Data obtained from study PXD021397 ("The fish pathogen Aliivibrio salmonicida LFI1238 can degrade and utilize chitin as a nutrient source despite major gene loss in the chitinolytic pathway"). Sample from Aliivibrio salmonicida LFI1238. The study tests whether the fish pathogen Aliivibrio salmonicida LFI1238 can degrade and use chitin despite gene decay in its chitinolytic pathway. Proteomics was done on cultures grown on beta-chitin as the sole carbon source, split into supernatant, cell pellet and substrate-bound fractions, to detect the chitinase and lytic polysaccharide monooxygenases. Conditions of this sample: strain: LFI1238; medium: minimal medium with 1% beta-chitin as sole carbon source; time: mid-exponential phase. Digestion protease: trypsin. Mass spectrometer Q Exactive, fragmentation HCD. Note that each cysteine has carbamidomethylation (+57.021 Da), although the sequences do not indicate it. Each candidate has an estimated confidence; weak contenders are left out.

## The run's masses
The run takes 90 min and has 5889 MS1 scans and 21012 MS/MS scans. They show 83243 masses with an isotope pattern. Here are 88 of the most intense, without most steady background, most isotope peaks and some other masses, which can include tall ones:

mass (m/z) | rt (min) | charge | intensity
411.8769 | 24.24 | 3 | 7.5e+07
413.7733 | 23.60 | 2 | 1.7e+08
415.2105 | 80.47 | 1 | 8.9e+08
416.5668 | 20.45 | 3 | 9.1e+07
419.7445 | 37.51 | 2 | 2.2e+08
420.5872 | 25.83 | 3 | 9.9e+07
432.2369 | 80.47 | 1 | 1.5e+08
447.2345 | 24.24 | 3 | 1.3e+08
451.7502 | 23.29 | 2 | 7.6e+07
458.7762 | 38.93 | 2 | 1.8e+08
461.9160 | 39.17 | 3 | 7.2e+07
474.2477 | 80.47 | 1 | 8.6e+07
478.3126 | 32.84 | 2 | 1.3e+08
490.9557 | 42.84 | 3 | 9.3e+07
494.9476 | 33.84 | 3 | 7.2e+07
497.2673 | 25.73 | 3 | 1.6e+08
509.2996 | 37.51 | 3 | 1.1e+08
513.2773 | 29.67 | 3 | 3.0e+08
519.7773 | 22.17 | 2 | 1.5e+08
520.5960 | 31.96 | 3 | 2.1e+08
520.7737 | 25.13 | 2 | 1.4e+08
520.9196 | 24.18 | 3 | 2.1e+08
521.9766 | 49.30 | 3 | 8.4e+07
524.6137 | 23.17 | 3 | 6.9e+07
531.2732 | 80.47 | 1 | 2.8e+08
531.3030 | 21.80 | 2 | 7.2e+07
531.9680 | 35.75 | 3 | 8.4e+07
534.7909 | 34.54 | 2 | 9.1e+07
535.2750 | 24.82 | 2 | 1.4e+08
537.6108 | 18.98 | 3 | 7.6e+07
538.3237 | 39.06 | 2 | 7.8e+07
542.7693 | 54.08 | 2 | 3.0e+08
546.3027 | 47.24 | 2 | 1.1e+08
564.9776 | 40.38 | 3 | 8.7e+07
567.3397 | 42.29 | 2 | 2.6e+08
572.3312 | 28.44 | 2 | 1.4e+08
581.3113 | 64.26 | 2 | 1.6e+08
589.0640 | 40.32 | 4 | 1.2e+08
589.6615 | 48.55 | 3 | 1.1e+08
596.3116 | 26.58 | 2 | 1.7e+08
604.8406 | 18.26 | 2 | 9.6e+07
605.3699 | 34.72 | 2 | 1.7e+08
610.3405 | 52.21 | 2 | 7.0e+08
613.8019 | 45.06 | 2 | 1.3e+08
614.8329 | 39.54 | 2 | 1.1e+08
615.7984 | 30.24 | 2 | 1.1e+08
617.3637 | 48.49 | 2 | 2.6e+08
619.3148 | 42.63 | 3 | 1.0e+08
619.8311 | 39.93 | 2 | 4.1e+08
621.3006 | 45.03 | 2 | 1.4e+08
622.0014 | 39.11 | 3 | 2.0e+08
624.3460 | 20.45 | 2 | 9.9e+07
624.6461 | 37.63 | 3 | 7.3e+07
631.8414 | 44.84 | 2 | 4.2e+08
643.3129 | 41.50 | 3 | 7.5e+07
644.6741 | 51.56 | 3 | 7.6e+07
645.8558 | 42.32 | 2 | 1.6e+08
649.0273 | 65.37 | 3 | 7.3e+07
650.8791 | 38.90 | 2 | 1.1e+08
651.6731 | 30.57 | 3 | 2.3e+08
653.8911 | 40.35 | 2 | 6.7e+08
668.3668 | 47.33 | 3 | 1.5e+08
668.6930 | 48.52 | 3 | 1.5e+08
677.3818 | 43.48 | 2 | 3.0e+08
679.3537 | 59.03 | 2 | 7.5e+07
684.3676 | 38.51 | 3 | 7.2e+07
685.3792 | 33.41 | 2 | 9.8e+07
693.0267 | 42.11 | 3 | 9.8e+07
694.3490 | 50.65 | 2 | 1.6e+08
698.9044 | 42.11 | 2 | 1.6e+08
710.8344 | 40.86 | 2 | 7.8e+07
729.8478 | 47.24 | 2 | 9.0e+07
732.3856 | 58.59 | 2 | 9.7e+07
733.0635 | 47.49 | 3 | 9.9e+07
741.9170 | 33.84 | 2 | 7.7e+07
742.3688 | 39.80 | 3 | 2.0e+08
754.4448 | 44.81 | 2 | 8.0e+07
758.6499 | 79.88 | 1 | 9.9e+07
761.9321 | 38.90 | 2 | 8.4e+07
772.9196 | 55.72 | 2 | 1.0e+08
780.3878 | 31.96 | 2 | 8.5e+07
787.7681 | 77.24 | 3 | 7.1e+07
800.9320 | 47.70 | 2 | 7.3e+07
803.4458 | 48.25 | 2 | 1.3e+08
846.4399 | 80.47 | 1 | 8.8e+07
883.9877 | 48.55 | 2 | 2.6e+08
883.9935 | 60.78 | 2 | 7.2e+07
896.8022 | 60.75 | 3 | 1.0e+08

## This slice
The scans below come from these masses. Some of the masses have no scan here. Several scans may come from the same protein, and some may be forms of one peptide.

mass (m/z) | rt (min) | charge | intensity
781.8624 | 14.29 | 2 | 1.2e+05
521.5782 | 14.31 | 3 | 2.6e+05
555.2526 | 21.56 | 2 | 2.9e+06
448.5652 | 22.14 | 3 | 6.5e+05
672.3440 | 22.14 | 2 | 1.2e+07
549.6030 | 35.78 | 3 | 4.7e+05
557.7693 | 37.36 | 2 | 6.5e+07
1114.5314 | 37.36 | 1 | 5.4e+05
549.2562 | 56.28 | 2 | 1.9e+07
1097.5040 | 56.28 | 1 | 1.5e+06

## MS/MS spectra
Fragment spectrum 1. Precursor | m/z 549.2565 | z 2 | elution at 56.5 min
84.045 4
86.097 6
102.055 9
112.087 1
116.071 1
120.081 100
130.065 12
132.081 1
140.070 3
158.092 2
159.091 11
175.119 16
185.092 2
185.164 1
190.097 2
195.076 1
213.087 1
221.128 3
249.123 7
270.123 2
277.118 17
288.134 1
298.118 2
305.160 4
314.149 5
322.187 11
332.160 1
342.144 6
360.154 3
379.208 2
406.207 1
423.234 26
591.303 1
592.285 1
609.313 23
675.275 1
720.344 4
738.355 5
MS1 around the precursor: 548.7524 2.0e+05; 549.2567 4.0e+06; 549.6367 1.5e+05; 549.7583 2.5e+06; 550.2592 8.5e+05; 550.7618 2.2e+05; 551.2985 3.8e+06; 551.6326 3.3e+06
Assigned peaks:
* 175.12 = y1
* 322.19 = y2
* 423.23 = y3
* 609.31 = y4
* 305.16 = y4²⁺
* 738.36 = y5
* 213.09 = b2
* 360.15 = b3
* 675.28 = b5
* 158.09 = y1-NH3
* 406.21 = y3-NH3
* 591.30 = y4-H2O
* 592.29 = y4-NH3
* 720.34 = y5-H2O
* 195.08 = b2-H2O
* 342.14 = b3-H2O
* 84.05 = a1
* 185.09 = a2
* 332.16 = a3
* 221.13 = TF-CO internal
* 249.12 = TF internal
* 270.12 = WT-H2O internal
* 277.12 = FE internal
* 288.13 = WT internal
* 102.06 = immonium E
* 112.09 = immonium R-NH3
* 120.08 = immonium F
* 159.09 = immonium W
Matches:
1. (pyro)-QTFEWTFR (prob. 99%)
Protein: GlcNAc-binding protein A (gbpA, B6EQB6)

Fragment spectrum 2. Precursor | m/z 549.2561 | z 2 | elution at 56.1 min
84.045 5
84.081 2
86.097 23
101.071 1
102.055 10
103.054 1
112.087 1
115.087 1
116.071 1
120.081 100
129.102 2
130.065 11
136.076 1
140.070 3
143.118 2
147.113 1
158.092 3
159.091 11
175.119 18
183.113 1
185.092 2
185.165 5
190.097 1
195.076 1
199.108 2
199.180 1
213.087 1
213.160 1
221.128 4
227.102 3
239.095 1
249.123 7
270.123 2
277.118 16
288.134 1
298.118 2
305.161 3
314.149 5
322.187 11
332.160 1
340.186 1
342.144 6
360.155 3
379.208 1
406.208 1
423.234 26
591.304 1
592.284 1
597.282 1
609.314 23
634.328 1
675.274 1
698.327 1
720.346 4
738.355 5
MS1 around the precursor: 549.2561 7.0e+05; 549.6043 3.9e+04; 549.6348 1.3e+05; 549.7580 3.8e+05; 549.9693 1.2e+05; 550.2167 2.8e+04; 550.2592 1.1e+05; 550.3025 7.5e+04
Same precursor as scan 1 and at about the same time. The peaks in common include scan 1's b3, b5, y1, y2, y3, y4, y4²⁺ and y5.
Assigned peaks:
* 175.12 = y1
* 322.19 = y2
* 423.23 = y3
* 609.31 = y4
* 305.16 = y4²⁺
* 738.36 = y5
* 213.09 = b2
* 360.16 = b3
* 675.27 = b5
* 158.09 = y1-NH3
* 406.21 = y3-NH3
* 591.30 = y4-H2O
* 592.28 = y4-NH3
* 720.35 = y5-H2O
* 195.08 = b2-H2O
* 342.14 = b3-H2O
* 84.05 = a1
* 185.09 = a2
* 332.16 = a3
* 221.13 = TF-CO internal
* 249.12 = TF internal
* 270.12 = WT-H2O internal
* 277.12 = FE internal
* 288.13 = WT internal
* 101.07 = immonium Q
* 102.06 = immonium E
* 112.09 = immonium R-NH3
* 120.08 = immonium F
* 159.09 = immonium W
Matches:
1. (pyro)-QTFEWTFR (prob. 99%)
Protein: GlcNAc-binding protein A (gbpA, B6EQB6)

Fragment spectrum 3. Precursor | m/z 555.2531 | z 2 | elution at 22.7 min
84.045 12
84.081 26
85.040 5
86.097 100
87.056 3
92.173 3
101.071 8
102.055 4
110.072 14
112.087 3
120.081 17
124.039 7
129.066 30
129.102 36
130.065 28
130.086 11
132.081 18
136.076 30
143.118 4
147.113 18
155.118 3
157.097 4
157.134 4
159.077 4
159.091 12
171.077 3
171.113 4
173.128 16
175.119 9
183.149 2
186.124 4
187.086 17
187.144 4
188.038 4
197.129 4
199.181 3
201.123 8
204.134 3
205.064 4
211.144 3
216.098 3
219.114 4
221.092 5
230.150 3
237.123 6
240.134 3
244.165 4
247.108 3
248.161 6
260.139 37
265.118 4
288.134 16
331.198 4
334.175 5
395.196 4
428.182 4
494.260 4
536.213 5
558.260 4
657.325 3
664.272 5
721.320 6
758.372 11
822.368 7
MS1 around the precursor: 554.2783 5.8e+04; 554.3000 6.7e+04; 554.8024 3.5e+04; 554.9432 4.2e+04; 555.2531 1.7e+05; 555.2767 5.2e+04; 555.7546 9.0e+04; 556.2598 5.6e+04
Assigned peaks:
* 147.11 = y1
* 248.16 = y2
* 395.20 = y3
* 558.26 = y4
* 721.32 = y5
* 822.37 = y6
* 288.13 = b2
* 129.10 = y1-H2O
* 130.09 = y1-NH3
* 230.15 = y2-H2O
* 331.20 = y3-CH4SO
* 494.26 = y4-CH4SO
* 657.33 = y5-CH4SO
* 758.37 = y6-CH4SO
* 260.14 = a2
* 428.18 = TYY internal
* 84.08 = immonium K-NH3
* 136.08 = immonium Y
* 159.09 = immonium W
Matches:
1. TWTYYM(ox)TK (prob. 99%)
Protein: GlcNAc-binding protein A (gbpA, B6EQB6)

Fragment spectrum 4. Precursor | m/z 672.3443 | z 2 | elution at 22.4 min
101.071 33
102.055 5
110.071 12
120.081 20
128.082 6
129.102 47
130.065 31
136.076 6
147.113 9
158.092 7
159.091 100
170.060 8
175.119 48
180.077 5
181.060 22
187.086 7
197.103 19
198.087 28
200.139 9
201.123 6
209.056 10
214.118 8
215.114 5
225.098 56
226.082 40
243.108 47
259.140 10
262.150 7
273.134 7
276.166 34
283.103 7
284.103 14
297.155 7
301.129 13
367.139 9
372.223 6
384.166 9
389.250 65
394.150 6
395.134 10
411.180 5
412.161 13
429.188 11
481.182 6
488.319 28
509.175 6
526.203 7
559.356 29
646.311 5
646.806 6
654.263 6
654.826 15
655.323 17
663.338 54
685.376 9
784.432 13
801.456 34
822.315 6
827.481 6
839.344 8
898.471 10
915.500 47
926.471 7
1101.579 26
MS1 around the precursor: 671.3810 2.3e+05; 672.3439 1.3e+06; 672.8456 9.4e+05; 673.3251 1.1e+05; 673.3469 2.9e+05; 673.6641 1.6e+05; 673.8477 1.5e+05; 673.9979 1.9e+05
Assigned peaks:
* 175.12 = y1
* 276.17 = y2
* 389.25 = y3
* 488.32 = y4
* 559.36 = y5
* 801.46 = y7
* 915.50 = y8
* 1101.58 = y9
* 243.11 = b2
* 429.19 = b3
* 158.09 = y1-NH3
* 259.14 = y2-NH3
* 372.22 = y3-NH3
* 784.43 = y7-NH3
* 898.47 = y8-NH3
* 225.10 = b2-H2O
* 226.08 = b2-NH3
* 411.18 = b3-H2O
* 412.16 = b3-NH3
* 526.20 = b4-NH3
* 654.26 = b5-NH3
* 839.34 = b7-NH3
* 101.07 = a1
* 215.11 = a2
* 663.34 = precursor-H2O²⁺
* 273.13 = NW-CO internal
* 301.13 = NW internal
* 159.09 = immonium W
Matches:
1. QNWNQNAVLTR (prob. 99%)
Protein: GlcNAc-binding protein A (gbpA, B6EQB6)

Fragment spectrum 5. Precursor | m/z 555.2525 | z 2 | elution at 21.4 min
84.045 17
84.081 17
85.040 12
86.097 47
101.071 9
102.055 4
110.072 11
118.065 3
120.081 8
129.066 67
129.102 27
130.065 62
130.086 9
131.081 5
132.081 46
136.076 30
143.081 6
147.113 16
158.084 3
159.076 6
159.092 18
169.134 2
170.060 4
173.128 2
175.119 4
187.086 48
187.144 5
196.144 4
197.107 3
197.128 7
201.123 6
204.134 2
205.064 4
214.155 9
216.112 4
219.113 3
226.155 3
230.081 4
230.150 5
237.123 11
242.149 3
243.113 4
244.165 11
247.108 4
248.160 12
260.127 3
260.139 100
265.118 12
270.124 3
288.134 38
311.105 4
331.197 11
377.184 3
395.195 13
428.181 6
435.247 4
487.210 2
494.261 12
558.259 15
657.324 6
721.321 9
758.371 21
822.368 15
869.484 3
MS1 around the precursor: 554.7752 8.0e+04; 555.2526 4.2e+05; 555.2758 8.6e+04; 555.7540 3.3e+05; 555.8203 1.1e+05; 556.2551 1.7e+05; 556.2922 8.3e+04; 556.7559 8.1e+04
Same precursor as scan 3. Recurring here: scan 3's b2, y1, y2, y3, y4, y5 and y6.
Assigned peaks:
* 147.11 = y1
* 248.16 = y2
* 395.20 = y3
* 558.26 = y4
* 721.32 = y5
* 822.37 = y6
* 288.13 = b2
* 129.10 = y1-H2O
* 130.09 = y1-NH3
* 230.15 = y2-H2O
* 331.20 = y3-CH4SO
* 377.18 = y3-H2O
* 494.26 = y4-CH4SO
* 657.32 = y5-CH4SO
* 758.37 = y6-CH4SO
* 270.12 = b2-H2O
* 260.14 = a2
* 428.18 = TYY internal
* 84.08 = immonium K-NH3
* 136.08 = immonium Y
* 159.09 = immonium W
Matches:
1. TWTYYM(ox)TK (prob. 99%)
Protein: GlcNAc-binding protein A (gbpA, B6EQB6)

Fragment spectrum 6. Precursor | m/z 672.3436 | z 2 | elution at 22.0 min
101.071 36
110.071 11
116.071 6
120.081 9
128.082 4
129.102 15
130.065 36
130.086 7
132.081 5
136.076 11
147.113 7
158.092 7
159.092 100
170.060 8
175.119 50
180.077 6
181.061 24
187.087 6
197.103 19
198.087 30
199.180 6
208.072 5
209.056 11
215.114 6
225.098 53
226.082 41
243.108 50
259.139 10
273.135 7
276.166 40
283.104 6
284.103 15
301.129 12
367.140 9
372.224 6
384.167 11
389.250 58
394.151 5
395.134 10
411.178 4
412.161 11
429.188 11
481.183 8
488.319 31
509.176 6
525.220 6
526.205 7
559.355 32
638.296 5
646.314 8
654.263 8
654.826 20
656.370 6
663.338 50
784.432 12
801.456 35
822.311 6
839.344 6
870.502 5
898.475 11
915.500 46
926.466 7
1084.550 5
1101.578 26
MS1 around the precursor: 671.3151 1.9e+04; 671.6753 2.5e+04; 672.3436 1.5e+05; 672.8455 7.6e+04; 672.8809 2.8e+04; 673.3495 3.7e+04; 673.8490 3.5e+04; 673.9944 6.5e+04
The same precursor as scan 4 and at about the same time. The peaks in common include that scan's y1, y2, y3, y4, y5, y7, y8 and y9.
Assigned peaks:
* 175.12 = y1
* 276.17 = y2
* 389.25 = y3
* 488.32 = y4
* 559.36 = y5
* 801.46 = y7
* 915.50 = y8
* 1101.58 = y9
* 243.11 = b2
* 429.19 = b3
* 158.09 = y1-NH3
* 259.14 = y2-NH3
* 372.22 = y3-NH3
* 656.37 = y6-NH3
* 784.43 = y7-NH3
* 898.48 = y8-NH3
* 1084.55 = y9-NH3
* 225.10 = b2-H2O
* 226.08 = b2-NH3
* 411.18 = b3-H2O
* 412.16 = b3-NH3
* 525.22 = b4-H2O
* 526.21 = b4-NH3
* 654.26 = b5-NH3
* 839.34 = b7-NH3
* 101.07 = a1
* 215.11 = a2
* 663.34 = precursor-H2O²⁺
* 273.14 = NW-CO internal
* 301.13 = NW internal
* 159.09 = immonium W
Matches:
1. QNWNQNAVLTR (prob. 99%)
Protein: GlcNAc-binding protein A (gbpA, B6EQB6)

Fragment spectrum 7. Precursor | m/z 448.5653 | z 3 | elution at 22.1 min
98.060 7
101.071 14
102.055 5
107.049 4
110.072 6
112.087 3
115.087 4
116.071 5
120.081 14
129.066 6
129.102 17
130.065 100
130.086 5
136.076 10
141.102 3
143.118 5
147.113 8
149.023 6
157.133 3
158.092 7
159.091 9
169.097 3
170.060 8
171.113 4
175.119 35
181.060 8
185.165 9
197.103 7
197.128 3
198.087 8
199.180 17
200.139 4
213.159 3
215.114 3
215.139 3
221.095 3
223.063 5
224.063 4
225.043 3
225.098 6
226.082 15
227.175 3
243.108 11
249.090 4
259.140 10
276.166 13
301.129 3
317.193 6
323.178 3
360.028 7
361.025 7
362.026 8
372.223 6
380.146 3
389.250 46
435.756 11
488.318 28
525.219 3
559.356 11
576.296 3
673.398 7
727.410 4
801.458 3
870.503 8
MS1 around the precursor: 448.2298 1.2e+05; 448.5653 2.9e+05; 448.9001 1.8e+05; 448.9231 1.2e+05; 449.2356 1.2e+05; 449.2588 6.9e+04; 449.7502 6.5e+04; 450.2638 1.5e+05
Same neutral mass as scan 4, in a different charge state and at about the same time. Shared peaks include scan 4's b2, y1, y2, y3, y4, y5 and y7.
Assigned peaks:
* 175.12 = y1
* 276.17 = y2
* 389.25 = y3
* 488.32 = y4
* 559.36 = y5
* 673.40 = y6
* 801.46 = y7
* 243.11 = b2
* 158.09 = y1-NH3
* 259.14 = y2-NH3
* 372.22 = y3-NH3
* 225.10 = b2-H2O
* 226.08 = b2-NH3
* 525.22 = b4-H2O
* 101.07 = a1
* 215.11 = a2
* 112.09 = immonium R-NH3
* 159.09 = immonium W
Matches:
1. QNWNQNAVLTR (prob. 99%)
Protein: GlcNAc-binding protein A (gbpA, B6EQB6)

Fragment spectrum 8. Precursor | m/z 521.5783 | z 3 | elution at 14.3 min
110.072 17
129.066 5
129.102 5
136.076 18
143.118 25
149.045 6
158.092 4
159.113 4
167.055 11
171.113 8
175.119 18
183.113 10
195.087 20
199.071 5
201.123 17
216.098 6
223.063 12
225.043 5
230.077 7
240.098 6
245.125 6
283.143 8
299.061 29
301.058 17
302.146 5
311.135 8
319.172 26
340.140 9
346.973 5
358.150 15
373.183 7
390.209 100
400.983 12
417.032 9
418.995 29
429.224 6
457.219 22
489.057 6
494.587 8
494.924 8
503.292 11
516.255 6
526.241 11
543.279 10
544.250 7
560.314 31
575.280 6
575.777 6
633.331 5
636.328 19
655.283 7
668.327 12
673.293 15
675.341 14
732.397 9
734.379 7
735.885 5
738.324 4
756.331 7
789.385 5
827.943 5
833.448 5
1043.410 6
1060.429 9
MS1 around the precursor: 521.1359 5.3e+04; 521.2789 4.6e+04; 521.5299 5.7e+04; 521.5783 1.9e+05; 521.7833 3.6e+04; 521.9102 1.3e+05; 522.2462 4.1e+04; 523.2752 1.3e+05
Assigned peaks:
* 175.12 = y1
* 319.17 = y3
* 390.21 = y4
* 503.29 = y5
* 560.31 = y6
* 675.34 = y7
* 789.39 = y8
* 195.09 = b2
* 358.15 = b3
* 457.22 = b4
* 544.25 = b5
* 673.29 = b6
* 1060.43 = b10
* 158.09 = y1-NH3
* 245.13 = y2-NH3
* 302.15 = y3-NH3
* 373.18 = y4-NH3
* 340.14 = b3-H2O
* 526.24 = b5-H2O
* 655.28 = b6-H2O
* 756.33 = b7-H2O
* 1043.41 = b10-NH3
* 429.22 = a4
* 516.26 = a5
* 129.07 = AG internal
* 143.12 = GI-CO internal
* 171.11 = GI internal
* 216.10 = TN internal
* 230.08 = ND internal
* 110.07 = immonium H
* 136.08 = immonium Y
Matches:
1. HGYVSETNDGIAGSR (prob. 99%)
Protein: GlcNAc-binding protein A (gbpA, B6EQB6)

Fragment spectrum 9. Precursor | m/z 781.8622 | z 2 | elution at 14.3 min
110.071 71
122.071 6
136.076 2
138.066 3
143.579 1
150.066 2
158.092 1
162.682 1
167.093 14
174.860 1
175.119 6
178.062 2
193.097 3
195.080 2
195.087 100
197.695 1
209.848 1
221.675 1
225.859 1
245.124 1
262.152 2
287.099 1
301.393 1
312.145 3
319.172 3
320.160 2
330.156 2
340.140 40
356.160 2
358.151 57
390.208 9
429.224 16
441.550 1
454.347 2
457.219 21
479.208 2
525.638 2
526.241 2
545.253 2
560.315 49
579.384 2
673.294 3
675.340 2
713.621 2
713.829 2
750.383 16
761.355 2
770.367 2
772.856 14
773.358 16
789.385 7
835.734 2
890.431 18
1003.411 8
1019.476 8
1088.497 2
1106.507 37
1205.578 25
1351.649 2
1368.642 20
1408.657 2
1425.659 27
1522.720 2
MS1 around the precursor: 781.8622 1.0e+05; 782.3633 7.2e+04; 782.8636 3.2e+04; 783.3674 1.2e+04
The same neutral mass as scan 8, in a different charge state and at about the same time. Recurring here: that scan's b4, b6, y1, y3, y4, y6, y7 and y8.
Assigned peaks:
* 175.12 = y1
* 262.15 = y2
* 319.17 = y3
* 390.21 = y4
* 560.32 = y6
* 675.34 = y7
* 789.39 = y8
* 890.43 = y9
* 1019.48 = y10
* 1106.51 = y11
* 1205.58 = y12
* 1368.64 = y13
* 1425.66 = y14
* 195.09 = b2
* 358.15 = b3
* 457.22 = b4
* 673.29 = b6
* 1003.41 = b9
* 158.09 = y1-NH3
* 245.12 = y2-NH3
* 1088.50 = y11-H2O
* 340.14 = b3-H2O
* 526.24 = b5-H2O
* 167.09 = a2
* 330.16 = a3
* 429.22 = a4
* 772.86 = precursor-H2O²⁺
* 287.10 = NDG internal
* 320.16 = GYV internal
* 110.07 = immonium H
* 136.08 = immonium Y
* 773.36 = precursor-H2O²⁺ isotope
Matches:
1. HGYVSETNDGIAGSR (prob. 99%)
Protein: GlcNAc-binding protein A (gbpA, B6EQB6)

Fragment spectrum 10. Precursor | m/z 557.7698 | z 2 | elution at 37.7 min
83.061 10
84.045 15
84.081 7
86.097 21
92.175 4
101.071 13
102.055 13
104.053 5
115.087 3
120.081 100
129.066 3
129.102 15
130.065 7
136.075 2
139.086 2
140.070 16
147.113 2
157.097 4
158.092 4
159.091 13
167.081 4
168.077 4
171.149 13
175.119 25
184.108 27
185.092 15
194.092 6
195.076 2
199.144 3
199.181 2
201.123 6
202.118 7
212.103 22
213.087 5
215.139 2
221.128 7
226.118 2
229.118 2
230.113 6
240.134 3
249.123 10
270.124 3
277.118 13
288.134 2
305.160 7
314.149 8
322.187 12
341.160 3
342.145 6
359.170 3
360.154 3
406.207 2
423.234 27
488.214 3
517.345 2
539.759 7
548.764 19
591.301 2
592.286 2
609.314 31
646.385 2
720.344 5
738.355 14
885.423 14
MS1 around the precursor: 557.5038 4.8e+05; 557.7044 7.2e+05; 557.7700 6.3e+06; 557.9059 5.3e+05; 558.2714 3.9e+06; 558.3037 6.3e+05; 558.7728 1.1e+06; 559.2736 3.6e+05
Relative to scan 1, the neutral mass is about 17.03 Da heavier. Shared peaks include scan 1's y1, y2, y3, y4, y4²⁺ and y5. Moved by the same mass: scan 1's b2 to 230.11.
Assigned peaks:
* 175.12 = y1
* 322.19 = y2
* 423.23 = y3
* 609.31 = y4
* 305.16 = y4²⁺
* 738.36 = y5
* 885.42 = y6
* 230.11 = b2
* 158.09 = y1-NH3
* 406.21 = y3-NH3
* 591.30 = y4-H2O
* 592.29 = y4-NH3
* 720.34 = y5-H2O
* 212.10 = b2-H2O
* 213.09 = b2-NH3
* 359.17 = b3-H2O
* 360.15 = b3-NH3
* 488.21 = b4-H2O
* 101.07 = a1
* 202.12 = a2
* 548.76 = precursor-H2O²⁺
* 221.13 = TF-CO internal
* 249.12 = TF internal
* 270.12 = WT-H2O internal
* 277.12 = FE internal
* 288.13 = WT internal
* 84.05 = immonium E-H2O
* 102.06 = immonium E
* 120.08 = immonium F
* 159.09 = immonium W
Matches:
1. QTFEWTFR (prob. 99%)
Protein: GlcNAc-binding protein A (gbpA, B6EQB6)

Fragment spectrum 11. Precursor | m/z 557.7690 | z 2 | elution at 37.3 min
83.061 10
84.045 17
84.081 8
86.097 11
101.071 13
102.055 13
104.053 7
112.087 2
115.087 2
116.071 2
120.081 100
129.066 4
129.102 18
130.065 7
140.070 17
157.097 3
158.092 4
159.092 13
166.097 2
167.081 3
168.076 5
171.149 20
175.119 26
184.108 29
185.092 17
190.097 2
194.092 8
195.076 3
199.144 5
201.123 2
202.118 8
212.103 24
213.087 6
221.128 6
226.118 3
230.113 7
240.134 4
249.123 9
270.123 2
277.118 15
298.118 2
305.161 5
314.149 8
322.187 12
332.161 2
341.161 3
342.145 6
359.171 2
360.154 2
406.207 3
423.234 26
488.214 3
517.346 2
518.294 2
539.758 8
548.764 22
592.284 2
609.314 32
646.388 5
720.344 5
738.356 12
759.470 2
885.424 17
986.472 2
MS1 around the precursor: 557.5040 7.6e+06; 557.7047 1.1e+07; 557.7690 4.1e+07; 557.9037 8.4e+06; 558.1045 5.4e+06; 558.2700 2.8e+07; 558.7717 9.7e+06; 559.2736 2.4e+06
Same precursor as scan 10 and at about the same time. Shared peaks include that scan's b2, y1, y2, y3, y4, y4²⁺, y5 and y6.
Assigned peaks:
* 175.12 = y1
* 322.19 = y2
* 423.23 = y3
* 609.31 = y4
* 305.16 = y4²⁺
* 738.36 = y5
* 885.42 = y6
* 986.47 = y7
* 230.11 = b2
* 158.09 = y1-NH3
* 406.21 = y3-NH3
* 592.28 = y4-NH3
* 720.34 = y5-H2O
* 212.10 = b2-H2O
* 213.09 = b2-NH3
* 359.17 = b3-H2O
* 360.15 = b3-NH3
* 488.21 = b4-H2O
* 101.07 = a1
* 202.12 = a2
* 548.76 = precursor-H2O²⁺
* 221.13 = TF-CO internal
* 249.12 = TF internal
* 277.12 = FE internal
* 84.05 = immonium E-H2O
* 102.06 = immonium E
* 112.09 = immonium R-NH3
* 120.08 = immonium F
* 159.09 = immonium W
Matches:
1. QTFEWTFR (prob. 99%)
Protein: GlcNAc-binding protein A (gbpA, B6EQB6)

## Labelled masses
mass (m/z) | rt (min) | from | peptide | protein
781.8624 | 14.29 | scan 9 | HGYVSETNDGIAGSR | gbpA
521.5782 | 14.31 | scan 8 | HGYVSETNDGIAGSR | gbpA
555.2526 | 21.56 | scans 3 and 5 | TWTYYM(ox)TK | gbpA
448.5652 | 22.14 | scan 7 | QNWNQNAVLTR | gbpA
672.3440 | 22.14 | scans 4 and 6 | QNWNQNAVLTR | gbpA
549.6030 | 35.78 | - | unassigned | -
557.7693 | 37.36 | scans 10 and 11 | QTFEWTFR | gbpA
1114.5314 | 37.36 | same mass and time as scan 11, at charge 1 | QTFEWTFR | gbpA
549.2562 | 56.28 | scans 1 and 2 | (pyro)-QTFEWTFR | gbpA
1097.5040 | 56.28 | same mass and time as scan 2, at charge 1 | (pyro)-QTFEWTFR | gbpA

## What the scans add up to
- Scans 1, 2, 3, 4, 5, 6, 7, 8, 9, 10 and 11: 4 peptides of GlcNAc-binding protein A (gbpA, B6EQB6). These scans cover residues 25-39, 112-119 and 126-144 of its 491 residues.